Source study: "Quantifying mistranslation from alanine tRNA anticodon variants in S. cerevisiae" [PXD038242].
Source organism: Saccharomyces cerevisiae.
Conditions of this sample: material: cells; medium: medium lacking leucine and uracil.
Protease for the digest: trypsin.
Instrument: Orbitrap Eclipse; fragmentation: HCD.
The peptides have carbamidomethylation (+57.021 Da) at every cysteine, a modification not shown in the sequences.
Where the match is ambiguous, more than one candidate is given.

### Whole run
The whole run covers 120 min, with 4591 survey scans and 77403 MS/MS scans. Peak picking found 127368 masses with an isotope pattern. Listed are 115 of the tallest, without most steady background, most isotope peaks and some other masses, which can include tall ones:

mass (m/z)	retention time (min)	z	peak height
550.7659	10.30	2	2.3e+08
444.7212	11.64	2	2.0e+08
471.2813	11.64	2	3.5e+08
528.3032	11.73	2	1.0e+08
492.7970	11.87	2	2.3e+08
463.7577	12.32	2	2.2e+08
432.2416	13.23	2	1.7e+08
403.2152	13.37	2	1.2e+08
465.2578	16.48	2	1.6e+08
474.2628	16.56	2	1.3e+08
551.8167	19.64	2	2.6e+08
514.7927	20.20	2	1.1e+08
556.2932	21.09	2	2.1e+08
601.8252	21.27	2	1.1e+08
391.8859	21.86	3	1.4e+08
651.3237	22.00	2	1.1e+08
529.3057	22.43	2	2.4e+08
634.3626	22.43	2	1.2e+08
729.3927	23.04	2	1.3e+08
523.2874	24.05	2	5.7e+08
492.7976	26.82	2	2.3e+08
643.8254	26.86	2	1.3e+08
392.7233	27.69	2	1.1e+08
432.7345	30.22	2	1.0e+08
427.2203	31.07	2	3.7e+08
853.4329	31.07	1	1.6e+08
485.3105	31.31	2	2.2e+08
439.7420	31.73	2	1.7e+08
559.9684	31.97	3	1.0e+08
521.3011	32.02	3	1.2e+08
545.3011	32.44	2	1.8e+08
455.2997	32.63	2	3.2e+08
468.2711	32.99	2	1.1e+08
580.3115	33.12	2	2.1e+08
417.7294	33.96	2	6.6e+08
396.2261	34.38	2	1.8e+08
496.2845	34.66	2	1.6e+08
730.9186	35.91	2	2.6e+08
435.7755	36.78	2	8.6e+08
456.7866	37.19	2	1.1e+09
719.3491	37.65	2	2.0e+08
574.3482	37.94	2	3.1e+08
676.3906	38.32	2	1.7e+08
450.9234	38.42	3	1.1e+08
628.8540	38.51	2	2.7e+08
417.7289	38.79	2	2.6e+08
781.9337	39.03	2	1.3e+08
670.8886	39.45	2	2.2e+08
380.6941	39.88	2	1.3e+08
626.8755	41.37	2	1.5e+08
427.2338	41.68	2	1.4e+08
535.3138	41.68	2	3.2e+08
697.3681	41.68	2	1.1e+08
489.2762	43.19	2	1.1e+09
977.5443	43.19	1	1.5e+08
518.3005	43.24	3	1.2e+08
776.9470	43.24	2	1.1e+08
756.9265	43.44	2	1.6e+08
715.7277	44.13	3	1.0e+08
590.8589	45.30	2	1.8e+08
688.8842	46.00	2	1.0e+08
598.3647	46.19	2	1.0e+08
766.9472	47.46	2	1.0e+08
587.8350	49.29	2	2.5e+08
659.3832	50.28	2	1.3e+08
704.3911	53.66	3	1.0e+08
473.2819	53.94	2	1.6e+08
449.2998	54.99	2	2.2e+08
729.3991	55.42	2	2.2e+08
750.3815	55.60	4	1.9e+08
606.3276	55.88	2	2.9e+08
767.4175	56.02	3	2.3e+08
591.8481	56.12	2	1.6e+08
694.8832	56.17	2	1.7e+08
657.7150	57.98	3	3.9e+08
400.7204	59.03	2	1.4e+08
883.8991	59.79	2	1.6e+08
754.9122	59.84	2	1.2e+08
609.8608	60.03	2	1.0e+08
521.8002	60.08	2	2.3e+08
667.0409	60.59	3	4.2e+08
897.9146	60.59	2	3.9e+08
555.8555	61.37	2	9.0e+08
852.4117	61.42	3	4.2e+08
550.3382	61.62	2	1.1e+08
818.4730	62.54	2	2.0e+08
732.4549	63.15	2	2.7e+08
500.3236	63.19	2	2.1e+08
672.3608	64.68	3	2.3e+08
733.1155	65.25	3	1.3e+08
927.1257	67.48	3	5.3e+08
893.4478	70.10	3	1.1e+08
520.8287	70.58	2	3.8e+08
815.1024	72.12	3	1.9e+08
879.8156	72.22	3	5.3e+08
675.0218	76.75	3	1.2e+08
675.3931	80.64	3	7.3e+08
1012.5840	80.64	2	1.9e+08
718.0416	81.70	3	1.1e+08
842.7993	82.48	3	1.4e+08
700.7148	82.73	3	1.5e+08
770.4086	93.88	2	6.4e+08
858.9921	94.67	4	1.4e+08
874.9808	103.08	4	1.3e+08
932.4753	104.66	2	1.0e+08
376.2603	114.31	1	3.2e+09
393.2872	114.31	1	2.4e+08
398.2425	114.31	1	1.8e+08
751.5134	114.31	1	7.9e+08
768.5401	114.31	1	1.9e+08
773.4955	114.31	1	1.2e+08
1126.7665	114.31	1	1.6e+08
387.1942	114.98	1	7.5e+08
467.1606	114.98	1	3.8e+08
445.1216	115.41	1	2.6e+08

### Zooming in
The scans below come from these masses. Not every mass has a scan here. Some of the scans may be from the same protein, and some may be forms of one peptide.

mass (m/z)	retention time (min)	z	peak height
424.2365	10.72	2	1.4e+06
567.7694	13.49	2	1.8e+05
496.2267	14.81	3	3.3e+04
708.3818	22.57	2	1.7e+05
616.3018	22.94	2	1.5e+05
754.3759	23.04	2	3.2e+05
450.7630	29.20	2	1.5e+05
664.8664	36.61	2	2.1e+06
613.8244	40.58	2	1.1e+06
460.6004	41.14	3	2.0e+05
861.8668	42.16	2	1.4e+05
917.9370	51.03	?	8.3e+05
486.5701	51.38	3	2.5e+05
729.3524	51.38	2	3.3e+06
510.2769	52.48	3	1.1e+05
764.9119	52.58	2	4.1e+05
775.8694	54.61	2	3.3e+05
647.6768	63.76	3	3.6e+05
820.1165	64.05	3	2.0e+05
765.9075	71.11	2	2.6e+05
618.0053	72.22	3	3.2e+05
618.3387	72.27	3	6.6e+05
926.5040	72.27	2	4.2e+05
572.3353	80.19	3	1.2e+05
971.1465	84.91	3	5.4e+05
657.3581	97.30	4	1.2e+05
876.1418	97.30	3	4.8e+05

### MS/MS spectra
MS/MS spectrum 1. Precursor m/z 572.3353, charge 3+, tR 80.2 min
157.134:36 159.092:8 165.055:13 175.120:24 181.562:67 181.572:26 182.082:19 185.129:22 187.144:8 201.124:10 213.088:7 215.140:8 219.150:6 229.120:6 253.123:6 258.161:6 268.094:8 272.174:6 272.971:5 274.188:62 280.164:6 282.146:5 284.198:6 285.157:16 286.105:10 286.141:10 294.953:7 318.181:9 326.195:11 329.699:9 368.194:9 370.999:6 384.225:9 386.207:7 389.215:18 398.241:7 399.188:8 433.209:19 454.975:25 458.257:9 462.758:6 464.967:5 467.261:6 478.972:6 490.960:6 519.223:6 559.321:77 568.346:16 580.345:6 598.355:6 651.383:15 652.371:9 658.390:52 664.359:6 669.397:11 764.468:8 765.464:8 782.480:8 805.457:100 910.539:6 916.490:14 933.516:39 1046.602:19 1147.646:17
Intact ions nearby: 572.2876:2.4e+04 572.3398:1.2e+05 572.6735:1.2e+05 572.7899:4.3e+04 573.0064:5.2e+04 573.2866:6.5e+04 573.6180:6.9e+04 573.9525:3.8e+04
Fragment annotation: y_1+ at 175.120, y_2+ at 274.188, y_3+ at 389.215, y_4+ at 559.321, y_4++ at 280.164, y_5+ at 658.390, y_5++ at 329.699, y_6+ at 805.457, y_7+ at 933.516, y_7++ at 467.261, y_8+ at 1046.602, y_9+ at 1147.646, b_2+ at 185.129, b_3+ at 284.198, b_4+ at 398.241, b_5+ at 568.346, b_6+ at 669.397, b_7+ at 782.480, b_8+ at 910.539, y_7-NH3+ at 916.490, y_7-H2O++ at 458.257, b_6-H2O+ at 651.383, b_6-NH3+ at 652.371, b_6-H2O++ at 326.195, b_7-H2O+ at 764.468, a_2+ at 157.134, int TL-CO at 187.144, int TL at 215.140, int NK(ac) at 285.157, int K(ac)D at 286.141, int NK(ac)T-H2O at 368.194, int VNK(ac) at 384.225, int NK(ac)T at 386.207
Best hit: ALVNK(ac)TLQFVK(ac)DVR
Confidence: very likely

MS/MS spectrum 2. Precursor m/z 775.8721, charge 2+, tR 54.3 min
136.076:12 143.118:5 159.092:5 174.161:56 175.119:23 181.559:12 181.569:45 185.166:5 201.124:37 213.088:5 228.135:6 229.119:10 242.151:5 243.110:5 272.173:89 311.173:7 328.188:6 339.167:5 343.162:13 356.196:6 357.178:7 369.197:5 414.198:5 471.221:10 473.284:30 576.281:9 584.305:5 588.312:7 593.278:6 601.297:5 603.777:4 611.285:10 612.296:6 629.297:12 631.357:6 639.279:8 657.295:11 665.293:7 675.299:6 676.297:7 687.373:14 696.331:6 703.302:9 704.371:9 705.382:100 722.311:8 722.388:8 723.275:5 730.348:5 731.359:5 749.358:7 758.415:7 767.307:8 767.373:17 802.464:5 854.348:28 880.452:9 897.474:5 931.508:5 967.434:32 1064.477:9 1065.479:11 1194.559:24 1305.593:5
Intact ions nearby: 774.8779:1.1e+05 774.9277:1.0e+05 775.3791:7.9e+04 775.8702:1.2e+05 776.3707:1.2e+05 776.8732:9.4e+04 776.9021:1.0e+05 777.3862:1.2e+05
Fragment annotation: y_1+ at 175.119, y_2+ at 272.173, y_7+ at 854.348, y_8+ at 967.434, y_11+ at 1194.559, b_2+ at 229.119, b_3+ at 357.178, b_4+ at 414.198, b_5+ at 471.221, b_6+ at 584.305, y_12-NH3+ at 1305.593, b_3-H2O+ at 339.167, a_2+ at 201.124, int GGI at 228.135, int QGG at 243.110, int IQGG at 356.196, immonium Y at 136.076
Best hit: DIQGGILSGCYDPR
Confidence: near certain

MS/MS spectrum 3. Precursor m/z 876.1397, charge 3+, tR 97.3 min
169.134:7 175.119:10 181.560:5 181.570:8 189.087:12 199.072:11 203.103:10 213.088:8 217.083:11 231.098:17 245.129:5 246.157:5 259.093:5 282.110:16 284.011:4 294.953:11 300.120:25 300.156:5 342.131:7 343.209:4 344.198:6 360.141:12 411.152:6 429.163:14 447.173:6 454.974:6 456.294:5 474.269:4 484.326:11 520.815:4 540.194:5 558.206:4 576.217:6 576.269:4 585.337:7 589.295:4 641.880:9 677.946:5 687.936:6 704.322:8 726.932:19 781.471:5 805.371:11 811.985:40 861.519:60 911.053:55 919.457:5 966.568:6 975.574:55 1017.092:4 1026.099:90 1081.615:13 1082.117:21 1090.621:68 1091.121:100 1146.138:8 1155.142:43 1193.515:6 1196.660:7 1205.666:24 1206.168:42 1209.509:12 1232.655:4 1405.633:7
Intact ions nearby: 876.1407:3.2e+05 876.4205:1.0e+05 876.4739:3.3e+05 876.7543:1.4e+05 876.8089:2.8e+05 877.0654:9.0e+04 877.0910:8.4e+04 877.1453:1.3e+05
Fragment annotation: y_1+ at 175.119, y_4+ at 484.326, y_8++ at 456.294, y_9++ at 520.815, y_10++ at 585.337, y_11++ at 641.880, y_12++ at 726.932, y_13++ at 811.985, y_14++ at 861.519, y_15++ at 911.053, y_16++ at 975.574, y_17++ at 1026.099, y_18++ at 1090.621, y_19++ at 1155.142, y_20++ at 1205.666, b_2+ at 217.083, b_4+ at 447.173, b_5+ at 576.217, y_7-NH3+ at 781.471, y_16-H2O++ at 966.568, y_17-H2O++ at 1017.092, y_18-H2O++ at 1081.615, y_18-NH3++ at 1082.117, y_19-H2O++ at 1146.138, y_20-H2O++ at 1196.660, b_2-H2O+ at 199.072, b_3-H2O+ at 300.120, b_4-H2O+ at 429.163, b_5-H2O+ at 558.206, a_2+ at 189.087, int TT at 203.103, int TE-H2O at 213.088, int TE at 231.098, int EE at 259.093, int TEE-H2O at 342.131, int TEE at 360.141, y_18++ isotope at 1091.121, y_20++ isotope at 1206.168
Best hit: DTTEETEVVK(ac)K(ac)LEELASRPVIR
Confidence: very likely

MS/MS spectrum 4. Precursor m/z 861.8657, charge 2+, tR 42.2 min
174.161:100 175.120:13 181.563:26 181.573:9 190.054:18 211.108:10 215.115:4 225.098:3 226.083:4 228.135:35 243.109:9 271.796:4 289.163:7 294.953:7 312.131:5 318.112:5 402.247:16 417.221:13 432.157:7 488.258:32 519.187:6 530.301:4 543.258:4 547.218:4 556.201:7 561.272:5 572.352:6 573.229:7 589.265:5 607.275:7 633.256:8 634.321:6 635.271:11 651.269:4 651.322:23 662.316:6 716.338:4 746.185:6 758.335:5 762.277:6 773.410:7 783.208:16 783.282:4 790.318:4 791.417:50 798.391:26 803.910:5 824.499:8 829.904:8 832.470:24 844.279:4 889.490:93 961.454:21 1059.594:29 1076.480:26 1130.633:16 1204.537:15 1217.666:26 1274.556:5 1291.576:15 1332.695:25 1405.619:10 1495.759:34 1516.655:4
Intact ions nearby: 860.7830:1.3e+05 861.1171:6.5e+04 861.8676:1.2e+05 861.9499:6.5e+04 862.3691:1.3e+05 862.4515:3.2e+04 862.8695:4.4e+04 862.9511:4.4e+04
Fragment annotation: y_1+ at 175.120, y_2+ at 289.163, y_3+ at 417.221, y_4+ at 488.258, y_5+ at 651.322, y_6+ at 798.391, y_7+ at 961.454, y_8+ at 1076.480, y_9+ at 1204.537, y_10+ at 1291.576, y_11+ at 1405.619, b_1+ at 190.054, b_2+ at 318.112, b_3+ at 432.157, b_4+ at 519.187, b_6+ at 762.277, y_10-NH3+ at 1274.556, y_12-NH3+ at 1516.655, y_12-H2O++ at 758.335
Best hit: (ac)-M(ox)QNSQDYFYAQNR
Confidence: near certain

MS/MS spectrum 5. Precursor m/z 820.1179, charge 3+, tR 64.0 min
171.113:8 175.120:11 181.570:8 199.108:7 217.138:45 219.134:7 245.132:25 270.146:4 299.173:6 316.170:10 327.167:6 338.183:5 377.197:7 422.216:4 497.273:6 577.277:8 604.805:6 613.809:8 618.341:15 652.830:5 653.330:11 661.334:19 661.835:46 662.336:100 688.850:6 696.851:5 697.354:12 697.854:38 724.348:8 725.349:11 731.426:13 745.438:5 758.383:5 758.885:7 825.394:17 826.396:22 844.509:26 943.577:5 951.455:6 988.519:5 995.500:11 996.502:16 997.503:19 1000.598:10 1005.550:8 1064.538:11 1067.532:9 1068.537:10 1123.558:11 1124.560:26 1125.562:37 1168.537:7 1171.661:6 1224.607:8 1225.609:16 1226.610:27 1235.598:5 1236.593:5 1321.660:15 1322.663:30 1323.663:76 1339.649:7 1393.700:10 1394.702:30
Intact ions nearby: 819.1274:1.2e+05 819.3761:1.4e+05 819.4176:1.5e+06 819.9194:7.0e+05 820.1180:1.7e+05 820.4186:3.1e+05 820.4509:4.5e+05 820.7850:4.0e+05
Fragment annotation: y_1+ at 175.120, y_4+ at 618.341, y_5+ at 731.426, y_6+ at 844.509, y_7+ at 943.577, y_8+ at 1000.598, y_10+ at 1171.661, b_4+ at 422.216, b_7+ at 745.438, b_9+ at 988.519, b_14++ at 758.383, b_14++ isotope at 758.885
Best hit: NIGHPIIQDK(ac)EGNGVLICK(ac)LR
Confidence: toss-up

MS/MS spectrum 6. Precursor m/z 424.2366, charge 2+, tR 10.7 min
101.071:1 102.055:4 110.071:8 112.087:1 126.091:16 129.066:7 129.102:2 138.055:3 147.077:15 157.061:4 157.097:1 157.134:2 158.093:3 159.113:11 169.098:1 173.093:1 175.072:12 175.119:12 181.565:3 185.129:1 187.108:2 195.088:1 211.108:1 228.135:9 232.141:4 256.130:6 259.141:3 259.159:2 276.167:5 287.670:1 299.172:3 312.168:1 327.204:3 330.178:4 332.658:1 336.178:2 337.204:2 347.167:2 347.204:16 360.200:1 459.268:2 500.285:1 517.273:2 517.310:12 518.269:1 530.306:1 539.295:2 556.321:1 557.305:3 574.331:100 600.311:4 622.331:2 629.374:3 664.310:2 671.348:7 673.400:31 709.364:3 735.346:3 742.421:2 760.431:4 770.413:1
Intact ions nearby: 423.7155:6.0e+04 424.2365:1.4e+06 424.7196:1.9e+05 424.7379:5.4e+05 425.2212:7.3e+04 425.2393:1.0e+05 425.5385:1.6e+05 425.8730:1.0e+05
Fragment annotation: y_1+ at 175.119, y_2+ at 276.167, y_3+ at 347.204, y_4+ at 517.310, y_4++ at 259.159, y_5+ at 574.331, y_5++ at 287.670, y_6+ at 673.400, y_6++ at 337.204, y_7+ at 760.431, b_2+ at 175.072, y_1-NH3+ at 158.093, y_2-NH3+ at 259.141, y_3-NH3+ at 330.178, y_4-NH3+ at 500.285, y_5-H2O+ at 556.321, y_5-NH3+ at 557.305, y_7-H2O+ at 742.421, b_2-H2O+ at 157.061, b_3-H2O+ at 256.130, a_2+ at 147.077, int VG-CO at 129.102, int VG at 157.097, int SV-CO at 159.113, int SV-H2O at 169.098, int AT at 173.093, int SV at 187.108, int GK(ac) at 228.135, int GK(ac)A at 299.172, int VGK(ac) at 327.204, immonium R-NH3 at 112.087, immonium K(ac)-NH3 at 126.091
Best hit: SSVGK(ac)ATR
Confidence: near certain

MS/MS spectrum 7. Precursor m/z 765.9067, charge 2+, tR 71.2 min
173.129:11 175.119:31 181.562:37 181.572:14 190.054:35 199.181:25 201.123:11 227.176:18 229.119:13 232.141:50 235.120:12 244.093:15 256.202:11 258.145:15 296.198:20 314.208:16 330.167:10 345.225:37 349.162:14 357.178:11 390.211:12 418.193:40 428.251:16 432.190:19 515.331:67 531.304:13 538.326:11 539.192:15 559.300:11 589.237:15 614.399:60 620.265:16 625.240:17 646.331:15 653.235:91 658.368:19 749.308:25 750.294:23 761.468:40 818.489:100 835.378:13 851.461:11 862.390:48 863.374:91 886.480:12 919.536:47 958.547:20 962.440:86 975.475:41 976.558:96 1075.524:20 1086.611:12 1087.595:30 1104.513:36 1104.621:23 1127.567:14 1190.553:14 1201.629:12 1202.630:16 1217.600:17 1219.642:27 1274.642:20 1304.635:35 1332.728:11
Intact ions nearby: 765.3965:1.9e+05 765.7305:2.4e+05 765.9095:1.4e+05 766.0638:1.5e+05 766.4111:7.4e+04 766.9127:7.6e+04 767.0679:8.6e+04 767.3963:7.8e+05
Fragment annotation: y_1+ at 175.119, y_3+ at 390.211, y_5+ at 620.265, y_6+ at 749.308, y_7+ at 862.390, y_8+ at 975.475, y_9+ at 1104.513, y_10+ at 1217.600, y_11+ at 1304.635, b_2+ at 227.176, b_3+ at 314.208, b_3-H2O+ at 296.198, b_5-H2O+ at 538.326, a_2+ at 199.181
Best hit: LLSIEILEDDSQR
Confidence: near certain

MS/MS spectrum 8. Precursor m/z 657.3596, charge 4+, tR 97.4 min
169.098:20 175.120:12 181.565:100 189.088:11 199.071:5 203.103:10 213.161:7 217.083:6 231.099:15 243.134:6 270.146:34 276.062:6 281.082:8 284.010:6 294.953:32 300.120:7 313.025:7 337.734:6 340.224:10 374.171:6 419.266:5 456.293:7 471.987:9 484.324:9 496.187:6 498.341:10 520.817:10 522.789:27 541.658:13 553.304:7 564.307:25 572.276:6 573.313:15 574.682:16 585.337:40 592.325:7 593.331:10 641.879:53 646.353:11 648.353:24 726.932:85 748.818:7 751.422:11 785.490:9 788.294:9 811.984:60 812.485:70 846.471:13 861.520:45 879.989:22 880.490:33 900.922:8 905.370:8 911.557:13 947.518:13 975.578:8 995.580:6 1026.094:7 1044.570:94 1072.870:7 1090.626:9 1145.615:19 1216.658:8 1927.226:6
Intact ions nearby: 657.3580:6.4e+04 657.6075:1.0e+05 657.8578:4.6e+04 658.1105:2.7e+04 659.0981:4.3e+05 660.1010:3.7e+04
The same neutral mass as scan 3, at another charge and at about the same time. Recurring here: scan 3's y_10++, y_11++, y_12++, y_13++, y_14++, y_16++, y_17++ and y_18++.
Fragment annotation: y_1+ at 175.120, y_4+ at 484.324, y_8++ at 456.293, y_9++ at 520.817, y_10++ at 585.337, y_11++ at 641.879, y_12++ at 726.932, y_13++ at 811.984, y_13+++ at 541.658, y_14++ at 861.520, y_14+++ at 574.682, y_16++ at 975.578, y_17++ at 1026.094, y_18++ at 1090.626, b_2+ at 217.083, b_8+ at 905.370, b_2-H2O+ at 199.071, b_3-H2O+ at 300.120, b_7-H2O+ at 788.294, a_2+ at 189.088, y_13++ isotope at 812.485
Best hit: DTTEETEVVK(ac)K(ac)LEELASRPVIR
Confidence: very likely

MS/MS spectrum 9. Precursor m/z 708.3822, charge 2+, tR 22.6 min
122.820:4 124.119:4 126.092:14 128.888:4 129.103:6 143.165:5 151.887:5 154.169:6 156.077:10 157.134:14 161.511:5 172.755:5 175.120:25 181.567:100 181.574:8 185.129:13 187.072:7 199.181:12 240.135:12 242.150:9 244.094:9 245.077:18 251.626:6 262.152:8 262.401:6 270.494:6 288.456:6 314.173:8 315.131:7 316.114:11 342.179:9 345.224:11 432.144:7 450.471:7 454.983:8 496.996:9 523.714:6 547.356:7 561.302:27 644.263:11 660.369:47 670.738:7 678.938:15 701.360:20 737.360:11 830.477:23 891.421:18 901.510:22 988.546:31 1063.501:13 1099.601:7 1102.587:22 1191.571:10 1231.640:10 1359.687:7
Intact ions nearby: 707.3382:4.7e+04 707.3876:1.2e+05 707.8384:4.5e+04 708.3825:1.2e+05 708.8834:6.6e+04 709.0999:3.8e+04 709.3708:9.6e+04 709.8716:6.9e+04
Fragment annotation: y_1+ at 175.120, y_2+ at 345.224, y_4+ at 561.302, y_5+ at 660.369, y_6+ at 830.477, y_7+ at 901.510, y_8+ at 988.546, y_9+ at 1102.587, y_10+ at 1231.640, b_2+ at 185.129, b_3+ at 314.173, a_2+ at 157.134, int AEN at 315.131, immonium K(ac)-NH3 at 126.092
Best hit: IAENSAK(ac)VSEK(ac)R
Confidence: very likely

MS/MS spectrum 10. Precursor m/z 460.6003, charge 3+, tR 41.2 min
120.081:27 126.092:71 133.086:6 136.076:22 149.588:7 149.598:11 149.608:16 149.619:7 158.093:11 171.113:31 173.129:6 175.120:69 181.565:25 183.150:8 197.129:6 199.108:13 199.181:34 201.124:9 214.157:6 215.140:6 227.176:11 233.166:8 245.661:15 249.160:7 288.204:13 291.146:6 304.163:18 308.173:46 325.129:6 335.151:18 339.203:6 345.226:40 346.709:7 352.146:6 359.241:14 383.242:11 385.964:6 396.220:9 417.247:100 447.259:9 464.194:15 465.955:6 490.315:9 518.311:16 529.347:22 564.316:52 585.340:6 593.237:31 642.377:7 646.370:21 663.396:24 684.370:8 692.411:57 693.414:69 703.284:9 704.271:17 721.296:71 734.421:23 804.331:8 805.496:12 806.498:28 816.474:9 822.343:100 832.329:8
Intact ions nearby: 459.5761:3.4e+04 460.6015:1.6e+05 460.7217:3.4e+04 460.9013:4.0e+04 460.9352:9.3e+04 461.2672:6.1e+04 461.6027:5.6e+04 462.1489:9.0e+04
Fragment annotation: y_1+ at 175.120, y_2+ at 304.163, y_3+ at 417.247, y_4+ at 564.316, y_5+ at 734.421, b_2+ at 308.173, b_4+ at 518.311, b_5+ at 646.370, b_6+ at 816.474, y_1-NH3+ at 158.093, b_2-NH3+ at 291.146, a_4+ at 490.315, int PIQ at 339.203, immonium F at 120.081, immonium K(ac)-NH3 at 126.092
Best hit: K(ac)HPIQK(ac)FIER
Confidence: very likely

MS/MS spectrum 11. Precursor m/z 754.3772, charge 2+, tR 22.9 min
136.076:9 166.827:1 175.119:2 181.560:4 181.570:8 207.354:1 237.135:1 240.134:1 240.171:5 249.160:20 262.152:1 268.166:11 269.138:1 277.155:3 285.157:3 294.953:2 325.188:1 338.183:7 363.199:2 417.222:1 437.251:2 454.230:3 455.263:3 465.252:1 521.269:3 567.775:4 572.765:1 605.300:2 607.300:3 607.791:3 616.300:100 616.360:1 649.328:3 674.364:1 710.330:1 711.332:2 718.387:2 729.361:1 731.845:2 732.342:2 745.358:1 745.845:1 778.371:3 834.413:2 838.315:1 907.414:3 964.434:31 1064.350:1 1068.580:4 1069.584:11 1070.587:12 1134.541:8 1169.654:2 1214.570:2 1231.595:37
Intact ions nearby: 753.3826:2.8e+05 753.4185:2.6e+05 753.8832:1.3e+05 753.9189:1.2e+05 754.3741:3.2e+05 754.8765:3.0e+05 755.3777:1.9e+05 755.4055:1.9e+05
Fragment annotation: y_1+ at 175.119, y_2+ at 262.152, y_3+ at 363.199, y_5+ at 521.269, y_6+ at 649.328, y_7+ at 778.371, y_8+ at 907.414, y_9+ at 964.434, y_10+ at 1134.541, y_10++ at 567.775, y_11+ at 1231.595, y_11++ at 616.300, b_2+ at 277.155, y_11-NH3+ at 1214.570, y_11-H2O++ at 607.300, y_11-NH3++ at 607.791, a_2+ at 249.160, int PK(ac)-CO at 240.171, int PK(ac) at 268.166, int PK(ac)G at 325.188, int PK(ac)GE at 454.230, int PK(ac)GEEQ at 711.332, immonium Y at 136.076
Best hit: YIPK(ac)GEEQSATSR
Confidence: near certain

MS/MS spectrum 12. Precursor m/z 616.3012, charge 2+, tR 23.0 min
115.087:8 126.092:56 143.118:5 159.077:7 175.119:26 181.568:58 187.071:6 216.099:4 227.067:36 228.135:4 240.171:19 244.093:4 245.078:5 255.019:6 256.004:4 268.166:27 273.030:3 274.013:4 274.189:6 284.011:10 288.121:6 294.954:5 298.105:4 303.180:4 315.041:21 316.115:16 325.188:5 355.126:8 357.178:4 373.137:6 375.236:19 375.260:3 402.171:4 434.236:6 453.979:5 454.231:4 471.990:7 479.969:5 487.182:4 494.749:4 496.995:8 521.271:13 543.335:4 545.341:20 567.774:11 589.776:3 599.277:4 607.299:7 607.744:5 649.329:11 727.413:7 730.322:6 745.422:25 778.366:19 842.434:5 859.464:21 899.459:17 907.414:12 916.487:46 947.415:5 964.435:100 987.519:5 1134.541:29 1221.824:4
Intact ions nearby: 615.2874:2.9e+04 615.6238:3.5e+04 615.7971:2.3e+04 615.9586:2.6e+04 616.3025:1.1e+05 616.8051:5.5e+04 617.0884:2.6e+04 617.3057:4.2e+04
Relative to scan 11, the neutral mass is about 276.15 Da lighter. Shared peaks include scan 11's y_1+, y_5+, y_6+, y_7+, y_8+, y_9+, y_10+ and y_10++.
Fragment annotation: y_1+ at 175.119, y_4+ at 434.236, y_5+ at 521.271, y_6+ at 649.329, y_7+ at 778.366, y_8+ at 907.414, y_9+ at 964.435, y_10+ at 1134.541, y_10++ at 567.774, b_2+ at 268.166, b_3+ at 325.188, b_4+ at 454.231, y_9-NH3+ at 947.415, a_2+ at 240.171, prec-H2O++ at 607.299, int GEE-H2O at 298.105, int GEE at 316.115, int K(ac)GE at 357.178, immonium K(ac)-NH3 at 126.092, immonium K(ac) at 143.118
Best hit: PK(ac)GEEQSATSR
Confidence: near certain

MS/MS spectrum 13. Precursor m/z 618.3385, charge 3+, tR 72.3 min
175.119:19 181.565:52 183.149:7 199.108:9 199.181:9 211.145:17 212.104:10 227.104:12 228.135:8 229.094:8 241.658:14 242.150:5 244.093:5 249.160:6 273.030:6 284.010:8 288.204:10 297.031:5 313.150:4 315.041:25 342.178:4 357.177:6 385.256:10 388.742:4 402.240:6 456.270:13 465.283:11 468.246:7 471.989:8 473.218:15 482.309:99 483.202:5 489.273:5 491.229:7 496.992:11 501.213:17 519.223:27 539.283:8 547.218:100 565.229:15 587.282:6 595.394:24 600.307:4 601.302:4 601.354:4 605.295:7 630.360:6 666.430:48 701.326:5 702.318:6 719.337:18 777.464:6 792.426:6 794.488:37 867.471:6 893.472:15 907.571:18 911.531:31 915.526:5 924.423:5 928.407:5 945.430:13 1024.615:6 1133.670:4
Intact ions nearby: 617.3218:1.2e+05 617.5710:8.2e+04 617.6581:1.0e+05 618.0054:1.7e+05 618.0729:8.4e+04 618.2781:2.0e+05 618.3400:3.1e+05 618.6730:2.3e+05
Fragment annotation: y_1+ at 175.119, y_2+ at 288.204, y_3+ at 385.256, y_4+ at 482.309, y_4++ at 241.658, y_5+ at 595.394, y_6+ at 666.430, y_7+ at 794.488, y_8+ at 907.571, y_10+ at 1133.670, b_2+ at 228.135, b_3+ at 357.177, b_5+ at 605.295, b_6+ at 719.337, b_8+ at 945.430, y_4-NH3+ at 465.283, y_7-NH3+ at 777.464, b_5-H2O+ at 587.282, b_6-H2O+ at 701.326, b_8-NH3+ at 928.407, int LP-CO at 183.149, int PE-CO at 199.108, int LP at 211.145, int NP at 212.104, int PE at 227.104, int IQ at 242.150, int NE at 244.093, int PEIQ at 468.246, int PEIQA at 539.283
Best hit: LNETFNPEIQALPPLR isolated at M+1
Confidence: near certain

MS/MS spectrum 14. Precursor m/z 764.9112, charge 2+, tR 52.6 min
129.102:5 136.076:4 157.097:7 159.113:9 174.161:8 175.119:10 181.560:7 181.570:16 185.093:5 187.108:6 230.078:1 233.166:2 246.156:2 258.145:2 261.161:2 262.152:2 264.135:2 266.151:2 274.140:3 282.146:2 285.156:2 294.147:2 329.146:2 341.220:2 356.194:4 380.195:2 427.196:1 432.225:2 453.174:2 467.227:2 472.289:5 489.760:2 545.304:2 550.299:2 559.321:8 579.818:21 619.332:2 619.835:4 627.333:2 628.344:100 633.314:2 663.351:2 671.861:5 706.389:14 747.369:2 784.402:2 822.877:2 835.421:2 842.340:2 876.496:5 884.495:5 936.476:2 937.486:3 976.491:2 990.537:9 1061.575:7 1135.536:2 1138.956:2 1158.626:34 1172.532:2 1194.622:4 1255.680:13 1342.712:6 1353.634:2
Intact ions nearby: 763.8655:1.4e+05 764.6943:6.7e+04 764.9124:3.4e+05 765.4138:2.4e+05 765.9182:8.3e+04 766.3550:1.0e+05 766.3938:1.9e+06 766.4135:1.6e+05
Fragment annotation: y_1+ at 175.119, y_2+ at 262.152, y_4+ at 472.289, y_5+ at 559.321, y_6+ at 706.389, y_7+ at 876.496, y_8+ at 990.537, y_9+ at 1061.575, y_10+ at 1158.626, y_10++ at 579.818, y_11+ at 1255.680, y_11++ at 628.344, y_12+ at 1342.712, y_12++ at 671.861, b_2+ at 187.108, b_3+ at 274.140, y_11-NH3++ at 619.835, y_12-NH3++ at 663.351, a_2+ at 159.113, int SP-CO at 157.097, int SP at 185.093, int SPP-H2O at 264.135, int PPA at 266.151, int SPP at 282.146, int NK(ac) at 285.156, int ANK(ac) at 356.194, int PPAN at 380.195, int NK(ac)F at 432.225, int PPANK(ac) at 550.299
Best hit: SVSPPANK(ac)FSPLSR
Confidence: near certain

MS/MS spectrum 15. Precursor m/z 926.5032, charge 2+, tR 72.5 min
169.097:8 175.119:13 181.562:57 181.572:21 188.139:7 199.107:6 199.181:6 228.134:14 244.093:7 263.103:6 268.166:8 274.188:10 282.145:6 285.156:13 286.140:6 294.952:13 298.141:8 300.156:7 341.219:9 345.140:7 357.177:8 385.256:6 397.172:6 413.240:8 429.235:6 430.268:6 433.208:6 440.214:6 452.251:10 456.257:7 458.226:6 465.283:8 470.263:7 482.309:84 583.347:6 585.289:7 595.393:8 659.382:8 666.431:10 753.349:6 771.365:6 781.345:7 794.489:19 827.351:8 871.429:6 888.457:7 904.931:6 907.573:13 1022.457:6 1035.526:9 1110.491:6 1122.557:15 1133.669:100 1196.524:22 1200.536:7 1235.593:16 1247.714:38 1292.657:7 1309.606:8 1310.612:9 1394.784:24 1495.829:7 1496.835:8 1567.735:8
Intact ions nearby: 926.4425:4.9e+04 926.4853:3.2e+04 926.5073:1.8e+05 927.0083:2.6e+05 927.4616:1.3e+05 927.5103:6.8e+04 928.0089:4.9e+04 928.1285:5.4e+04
Fragment annotation: y_1+ at 175.119, y_3+ at 385.256, y_4+ at 482.309, y_5+ at 595.393, y_6+ at 666.431, y_7+ at 794.489, y_8+ at 907.573, y_10+ at 1133.669, y_11+ at 1247.714, y_12+ at 1394.784, y_13+ at 1495.829, b_2+ at 228.134, b_3+ at 357.177, b_4+ at 458.226, y_4-NH3+ at 465.283, b_4-H2O+ at 440.214, int NE at 244.093, int NET at 345.140, y_13+ isotope at 1496.835
Best hit: LNETFNPEIQALPPLR
Confidence: near certain

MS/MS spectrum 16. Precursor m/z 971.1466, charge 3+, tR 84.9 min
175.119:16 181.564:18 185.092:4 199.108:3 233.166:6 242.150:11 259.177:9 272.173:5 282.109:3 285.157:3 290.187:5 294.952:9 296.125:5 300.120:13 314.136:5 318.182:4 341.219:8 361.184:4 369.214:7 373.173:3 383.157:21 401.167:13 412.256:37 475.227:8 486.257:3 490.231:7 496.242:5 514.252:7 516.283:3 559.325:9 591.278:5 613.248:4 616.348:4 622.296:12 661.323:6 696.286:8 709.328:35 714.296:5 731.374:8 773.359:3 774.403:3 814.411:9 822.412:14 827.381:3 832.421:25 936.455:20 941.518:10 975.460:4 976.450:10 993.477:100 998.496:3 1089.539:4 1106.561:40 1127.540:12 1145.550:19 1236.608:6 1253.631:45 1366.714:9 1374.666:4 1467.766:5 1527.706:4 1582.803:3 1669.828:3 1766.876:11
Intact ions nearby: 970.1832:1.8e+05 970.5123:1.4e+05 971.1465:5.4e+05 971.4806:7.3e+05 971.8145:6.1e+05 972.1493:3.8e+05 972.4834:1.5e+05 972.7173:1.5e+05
Fragment annotation: y_1+ at 175.119, y_3+ at 361.184, y_4+ at 475.227, y_5+ at 622.296, y_6+ at 709.328, y_7+ at 822.412, y_8+ at 936.455, y_9+ at 993.477, y_10+ at 1106.561, y_11+ at 1253.631, y_12+ at 1366.714, y_13+ at 1467.766, y_14+ at 1582.803, y_15+ at 1669.828, y_16+ at 1766.876, b_2+ at 242.150, b_3+ at 412.256, b_4+ at 559.325, b_5+ at 616.348, b_6+ at 731.374, b_7+ at 832.421, b_10+ at 1145.550, b_14++ at 773.359, y_9-H2O+ at 975.460, y_9-NH3+ at 976.450, y_10-NH3+ at 1089.539, y_11-NH3+ at 1236.608, b_7-H2O+ at 814.411, b_9-H2O+ at 998.496, b_10-H2O+ at 1127.540, b_14-H2O+ at 1527.706, int PS at 185.092, int TP at 199.108, int PSD-H2O at 282.109, int LGN at 285.157, int K(ac)F-CO at 290.187, int DTP-H2O at 296.125, int PSD at 300.120, int DTP at 314.136, int K(ac)F at 318.182, int K(ac)K(ac) at 341.219, int DTPS at 401.167, int K(ac)FGD at 490.231, int PSDTL at 514.252, int PSEPSD at 613.248, int PSDTLF at 661.323
Best hit: AK(ac)K(ac)FGDTPSEPSDTLFLGNLSFNADR
Confidence: very likely

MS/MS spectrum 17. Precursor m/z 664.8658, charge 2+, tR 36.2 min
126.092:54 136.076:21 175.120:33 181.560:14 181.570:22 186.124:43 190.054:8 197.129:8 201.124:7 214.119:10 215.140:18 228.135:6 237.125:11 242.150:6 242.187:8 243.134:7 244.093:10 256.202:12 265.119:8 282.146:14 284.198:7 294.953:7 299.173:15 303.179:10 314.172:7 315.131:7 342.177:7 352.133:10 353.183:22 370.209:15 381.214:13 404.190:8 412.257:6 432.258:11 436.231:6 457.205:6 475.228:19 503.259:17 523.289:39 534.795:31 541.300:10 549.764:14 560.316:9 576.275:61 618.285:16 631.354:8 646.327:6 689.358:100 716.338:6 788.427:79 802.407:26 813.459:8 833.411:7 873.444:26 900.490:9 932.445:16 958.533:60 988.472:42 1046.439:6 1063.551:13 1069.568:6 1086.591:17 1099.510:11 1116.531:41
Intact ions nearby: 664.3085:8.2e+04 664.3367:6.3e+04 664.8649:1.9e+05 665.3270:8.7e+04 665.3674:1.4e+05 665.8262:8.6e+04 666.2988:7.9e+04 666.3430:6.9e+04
Fragment annotation: y_1+ at 175.120, y_3+ at 404.190, y_4+ at 475.228, y_5+ at 576.275, y_6+ at 689.358, y_7+ at 788.427, y_8+ at 958.533, y_9+ at 1086.591, b_2+ at 243.134, b_4+ at 541.300, y_9-NH3+ at 1069.568, y_9-H2O++ at 534.795, b_3-H2O+ at 353.183, b_4-H2O+ at 523.289, a_2+ at 215.140, int LQ at 242.150, int QK(ac) at 299.173, int LQK(ac) at 412.257, immonium K(ac)-NH3 at 126.092
Best hit: ELQK(ac)VITANDR
Confidence: near certain
Probable co-eluting peptide: NVQDAIADAEQR (2+, m/z 665.33): b_2+ at 214.119, y_2+ at 303.179, b_3+ at 342.177, b_4+ at 457.205, y_4+ at 503.259, y_5+ at 618.285, y_7+ at 802.407, y_8+ at 873.444, y_9+ at 988.472, y_10+ at 1116.531

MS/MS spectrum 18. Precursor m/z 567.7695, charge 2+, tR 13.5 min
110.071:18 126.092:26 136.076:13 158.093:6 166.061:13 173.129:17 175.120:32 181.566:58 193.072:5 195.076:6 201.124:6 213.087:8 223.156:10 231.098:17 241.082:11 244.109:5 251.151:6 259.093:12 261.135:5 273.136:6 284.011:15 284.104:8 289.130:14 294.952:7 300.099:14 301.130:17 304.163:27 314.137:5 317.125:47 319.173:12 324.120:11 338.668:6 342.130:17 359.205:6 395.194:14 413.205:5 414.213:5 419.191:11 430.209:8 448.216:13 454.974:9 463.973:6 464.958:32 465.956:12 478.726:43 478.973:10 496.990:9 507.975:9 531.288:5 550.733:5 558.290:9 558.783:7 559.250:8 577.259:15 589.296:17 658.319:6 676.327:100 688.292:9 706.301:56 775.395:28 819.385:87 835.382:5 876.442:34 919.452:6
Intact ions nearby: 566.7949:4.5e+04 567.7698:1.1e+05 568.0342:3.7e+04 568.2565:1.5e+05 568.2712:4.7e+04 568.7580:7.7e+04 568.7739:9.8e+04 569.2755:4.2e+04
Fragment annotation: y_1+ at 175.120, y_2+ at 304.163, y_3+ at 419.191, y_4+ at 589.296, y_5+ at 676.327, y_5++ at 338.668, y_6+ at 775.395, y_7+ at 876.442, b_2+ at 259.093, y_1-NH3+ at 158.093, y_5-H2O+ at 658.319, y_7-NH3++ at 430.209, b_2-H2O+ at 241.082, b_3-H2O+ at 342.130, a_2+ at 231.098, prec-NH3++ at 559.250, immonium K(ac)-NH3 at 126.092
Best hit: EETVSK(ac)DER
Confidence: near certain

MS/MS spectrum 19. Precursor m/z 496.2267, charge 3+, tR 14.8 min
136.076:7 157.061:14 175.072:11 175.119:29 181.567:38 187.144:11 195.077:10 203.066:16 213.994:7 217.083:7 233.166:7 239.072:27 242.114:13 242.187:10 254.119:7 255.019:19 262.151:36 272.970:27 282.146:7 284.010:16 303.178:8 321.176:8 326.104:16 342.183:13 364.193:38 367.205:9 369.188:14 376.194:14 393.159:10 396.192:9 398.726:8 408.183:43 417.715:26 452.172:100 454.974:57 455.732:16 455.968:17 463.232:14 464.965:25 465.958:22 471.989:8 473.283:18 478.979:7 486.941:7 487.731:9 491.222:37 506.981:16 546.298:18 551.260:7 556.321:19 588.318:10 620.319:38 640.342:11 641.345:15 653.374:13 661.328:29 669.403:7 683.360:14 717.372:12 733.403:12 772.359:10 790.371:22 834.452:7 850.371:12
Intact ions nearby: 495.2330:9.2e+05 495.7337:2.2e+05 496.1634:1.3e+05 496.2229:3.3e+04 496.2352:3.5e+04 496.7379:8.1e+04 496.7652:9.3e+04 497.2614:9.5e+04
Fragment annotation: y_1+ at 175.119, y_4+ at 546.298, y_7+ at 850.371, a_2+ at 242.187
Best hit: K(ac)VDDHSGCIEER
Confidence: long shot

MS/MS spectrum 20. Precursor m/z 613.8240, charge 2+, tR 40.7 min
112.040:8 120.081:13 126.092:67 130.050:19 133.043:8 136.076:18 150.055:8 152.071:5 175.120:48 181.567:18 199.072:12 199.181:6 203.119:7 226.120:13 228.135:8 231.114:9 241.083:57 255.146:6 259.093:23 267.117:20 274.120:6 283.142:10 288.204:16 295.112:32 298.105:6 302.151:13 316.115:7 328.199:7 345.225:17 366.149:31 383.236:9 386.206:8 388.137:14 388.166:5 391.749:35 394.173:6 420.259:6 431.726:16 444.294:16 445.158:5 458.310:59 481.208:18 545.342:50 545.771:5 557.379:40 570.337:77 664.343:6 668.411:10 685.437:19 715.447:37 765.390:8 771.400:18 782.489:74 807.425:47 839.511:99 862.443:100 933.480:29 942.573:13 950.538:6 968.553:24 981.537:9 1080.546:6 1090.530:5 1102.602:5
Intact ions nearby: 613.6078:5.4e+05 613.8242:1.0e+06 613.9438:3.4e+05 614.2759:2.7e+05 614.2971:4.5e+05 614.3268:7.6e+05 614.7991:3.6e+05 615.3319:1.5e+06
Fragment annotation: y_1+ at 175.120, y_2+ at 288.204, y_3+ at 458.310, y_4+ at 557.379, y_5+ at 685.437, y_6+ at 782.489, y_6++ at 391.749, y_7+ at 839.511, y_7++ at 420.259, y_8+ at 968.553, b_1+ at 130.050, b_2+ at 259.093, b_3+ at 388.137, b_4+ at 445.158, y_5-NH3+ at 668.411, y_6-NH3++ at 383.236, y_8-H2O+ at 950.538, b_2-H2O+ at 241.083, int PQ at 226.120, int QV at 228.135, int GPQ at 283.142, int EEG-H2O at 298.105, int EEG at 316.115, immonium K(ac)-NH3 at 126.092
Best hit: (ac)-SEEGPQVK(ac)IR
Confidence: near certain

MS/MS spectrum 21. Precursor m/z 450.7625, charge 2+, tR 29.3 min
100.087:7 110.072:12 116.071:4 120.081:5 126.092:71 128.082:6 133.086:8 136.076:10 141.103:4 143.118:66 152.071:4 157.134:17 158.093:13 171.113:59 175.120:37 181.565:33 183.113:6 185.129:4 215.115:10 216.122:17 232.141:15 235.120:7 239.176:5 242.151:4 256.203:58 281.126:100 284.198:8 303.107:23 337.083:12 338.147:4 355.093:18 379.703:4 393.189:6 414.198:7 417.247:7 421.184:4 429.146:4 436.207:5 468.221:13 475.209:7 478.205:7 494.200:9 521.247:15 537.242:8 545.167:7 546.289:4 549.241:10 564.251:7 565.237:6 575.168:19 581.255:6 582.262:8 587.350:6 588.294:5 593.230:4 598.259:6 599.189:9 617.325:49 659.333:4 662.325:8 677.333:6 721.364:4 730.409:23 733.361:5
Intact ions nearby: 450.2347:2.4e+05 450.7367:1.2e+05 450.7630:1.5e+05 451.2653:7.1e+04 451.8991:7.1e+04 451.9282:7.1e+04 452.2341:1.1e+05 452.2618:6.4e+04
Fragment annotation: y_1+ at 175.120, y_3+ at 417.247, y_4+ at 546.289, y_5+ at 617.325, y_6+ at 730.409, b_2+ at 284.198, y_1-NH3+ at 158.093, a_1+ at 143.118, a_2+ at 256.203, immonium K(ac)-NH3 at 126.092
Best hit: K(ac)LAELER
Confidence: near certain

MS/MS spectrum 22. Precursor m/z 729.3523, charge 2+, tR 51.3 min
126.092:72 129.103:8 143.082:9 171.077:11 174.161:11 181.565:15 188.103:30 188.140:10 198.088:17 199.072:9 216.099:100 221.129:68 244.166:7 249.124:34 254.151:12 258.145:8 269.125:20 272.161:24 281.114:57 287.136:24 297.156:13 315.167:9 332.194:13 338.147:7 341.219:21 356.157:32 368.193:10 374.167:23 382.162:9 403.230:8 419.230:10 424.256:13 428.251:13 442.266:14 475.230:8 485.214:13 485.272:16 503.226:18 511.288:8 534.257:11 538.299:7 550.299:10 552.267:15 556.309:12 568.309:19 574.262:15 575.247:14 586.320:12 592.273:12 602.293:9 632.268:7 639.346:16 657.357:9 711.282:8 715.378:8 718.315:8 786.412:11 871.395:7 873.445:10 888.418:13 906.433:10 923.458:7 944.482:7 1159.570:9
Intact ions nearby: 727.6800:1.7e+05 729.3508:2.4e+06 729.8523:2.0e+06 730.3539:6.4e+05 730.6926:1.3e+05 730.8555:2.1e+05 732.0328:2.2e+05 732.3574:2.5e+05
Fragment annotation: y_2+ at 281.114, y_3+ at 382.162, y_4+ at 552.267, b_2+ at 216.099, b_3+ at 287.136, b_4+ at 374.167, b_6+ at 592.273, b_9+ at 906.433, y_4-H2O+ at 534.257, b_2-H2O+ at 198.088, b_2-NH3+ at 199.072, b_3-H2O+ at 269.125, b_4-H2O+ at 356.157, b_5-H2O+ at 503.226, b_6-H2O+ at 574.262, b_6-NH3+ at 575.247, b_7-NH3+ at 632.268, b_8-H2O+ at 718.315, b_9-H2O+ at 888.418, b_11-H2O+ at 1159.570, a_2+ at 188.103, int TF-CO at 221.129, int K(ac)T-CO at 244.166, int TF at 249.124, int K(ac)T-H2O at 254.151, int SK(ac) at 258.145, int K(ac)T at 272.161, int GSK(ac)-H2O at 297.156, int GSK(ac) at 315.167, int K(ac)K(ac) at 341.219, int K(ac)TF at 419.230, int K(ac)K(ac)T-H2O at 424.256, int SK(ac)K(ac) at 428.251, int K(ac)K(ac)T at 442.266, int GSK(ac)K(ac) at 485.272, immonium K(ac)-NH3 at 126.092
Best hit: NTASFAGSK(ac)K(ac)TFD
Confidence: very likely

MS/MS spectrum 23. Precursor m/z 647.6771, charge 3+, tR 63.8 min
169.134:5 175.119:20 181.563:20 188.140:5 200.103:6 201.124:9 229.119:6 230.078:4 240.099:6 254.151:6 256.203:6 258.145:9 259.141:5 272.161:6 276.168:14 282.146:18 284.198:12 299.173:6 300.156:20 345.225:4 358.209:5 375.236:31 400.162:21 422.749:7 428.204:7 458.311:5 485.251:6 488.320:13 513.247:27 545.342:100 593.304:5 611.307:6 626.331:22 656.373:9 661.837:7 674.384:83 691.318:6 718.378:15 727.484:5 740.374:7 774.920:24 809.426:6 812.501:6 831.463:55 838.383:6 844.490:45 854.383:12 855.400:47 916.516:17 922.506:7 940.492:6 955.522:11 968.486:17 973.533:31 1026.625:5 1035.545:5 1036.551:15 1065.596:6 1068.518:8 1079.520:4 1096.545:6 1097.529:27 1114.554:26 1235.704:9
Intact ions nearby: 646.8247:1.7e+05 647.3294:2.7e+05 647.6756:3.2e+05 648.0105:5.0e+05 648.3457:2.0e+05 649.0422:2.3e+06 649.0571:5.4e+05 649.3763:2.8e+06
Fragment annotation: y_1+ at 175.119, y_2+ at 276.168, y_3+ at 375.236, y_4+ at 488.320, y_5+ at 545.342, y_6+ at 674.384, y_7+ at 844.490, y_7++ at 422.749, y_8+ at 973.533, b_3+ at 400.162, b_4+ at 513.247, b_5+ at 626.331, b_6+ at 740.374, b_7+ at 855.400, b_7++ at 428.204, b_8+ at 968.486, b_9+ at 1097.529, y_2-NH3+ at 259.141, y_3-NH3+ at 358.209, y_6-H2O+ at 656.373, y_8-H2O+ at 955.522, b_9-H2O+ at 1079.520, a_4+ at 485.251, a_8+ at 940.492, int VT at 201.124, int DL at 229.119, int ND at 230.078, int EK(ac)-CO at 272.161, int EK(ac)-H2O at 282.146, int EK(ac) at 300.156
Best hit: FDHLINDLEK(ac)EGIVTR
Confidence: near certain

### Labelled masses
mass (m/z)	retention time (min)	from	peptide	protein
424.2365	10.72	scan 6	SSVGK(ac)ATR	NOP16
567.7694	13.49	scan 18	EETVSK(ac)DER	SPC110
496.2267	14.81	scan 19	K(ac)VDDHSGCIEER (only a guess)	SPC110, if the peptide is right
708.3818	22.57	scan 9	IAENSAK(ac)VSEK(ac)R	SPC110
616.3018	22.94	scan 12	PK(ac)GEEQSATSR	COG4
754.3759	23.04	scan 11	YIPK(ac)GEEQSATSR	COG4
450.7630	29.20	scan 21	K(ac)LAELER	SPC110
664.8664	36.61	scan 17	ELQK(ac)VITANDR	SPC110
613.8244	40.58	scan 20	(ac)-SEEGPQVK(ac)IR	RPB3
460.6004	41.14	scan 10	K(ac)HPIQK(ac)FIER	YIL067C
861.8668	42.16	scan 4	(ac)-M(ox)QNSQDYFYAQNR	SML1
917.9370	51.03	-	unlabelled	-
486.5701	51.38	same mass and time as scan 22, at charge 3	NTASFAGSK(ac)K(ac)TFD	NSR1
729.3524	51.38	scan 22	NTASFAGSK(ac)K(ac)TFD	NSR1
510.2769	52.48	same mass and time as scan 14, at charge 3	SVSPPANK(ac)FSPLSR	COG4
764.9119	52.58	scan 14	SVSPPANK(ac)FSPLSR	COG4
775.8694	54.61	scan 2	DIQGGILSGCYDPR	YIL067C
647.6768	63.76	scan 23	FDHLINDLEK(ac)EGIVTR	PHO87
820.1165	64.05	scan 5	NIGHPIIQDK(ac)EGNGVLICK(ac)LR (only a guess)	RPB3, if the peptide is right
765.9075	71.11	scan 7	LLSIEILEDDSQR	COG4
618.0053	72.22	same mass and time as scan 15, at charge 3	LNETFNPEIQALPPLR	PHO87
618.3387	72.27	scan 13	LNETFNPEIQALPPLR isolated at M+1	PHO87
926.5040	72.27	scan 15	LNETFNPEIQALPPLR	PHO87
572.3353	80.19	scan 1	ALVNK(ac)TLQFVK(ac)DVR	COG4
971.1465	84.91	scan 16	AK(ac)K(ac)FGDTPSEPSDTLFLGNLSFNADR	NSR1
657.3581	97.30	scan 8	DTTEETEVVK(ac)K(ac)LEELASRPVIR	NOP16
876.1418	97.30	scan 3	DTTEETEVVK(ac)K(ac)LEELASRPVIR	NOP16

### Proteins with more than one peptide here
- Scans 1, 7, 11, 12 and 14: 5 peptides of Conserved oligomeric Golgi complex subunit 4 (COG4, Q06096). These scans cover residues 118-131, 541-567 and 619-631 of its 861 residues.
- Scans 2 and 10: 2 peptides of Uncharacterized protein YIL067C (YIL067C, P40514). These scans cover residues 66-75 and 303-316 of its 678 residues.
- Scans 3, 6 and 8: 2 peptides of Nucleolar protein 16 (NOP16, P40007). These scans cover residues 12-19 and 151-172 of its 231 residues.
- Scans 9, 17, 18 and 21: 4 peptides of Spindle pole body component 110 (SPC110, P32380). These scans cover residues 235-241, 427-435, 581-592 and 732-742 of its 944 residues. Scan 19 may belong here too.
- Scans 13, 15 and 23: 2 peptides of Inorganic phosphate transporter PHO87 (PHO87, P25360). These scans cover residues 185-216 of its 923 residues.
- Scans 16 and 22: 2 peptides of Nuclear localization sequence-binding protein (NSR1, P27476). These scans cover residues 255-280 and 402-414 of its 414 residues.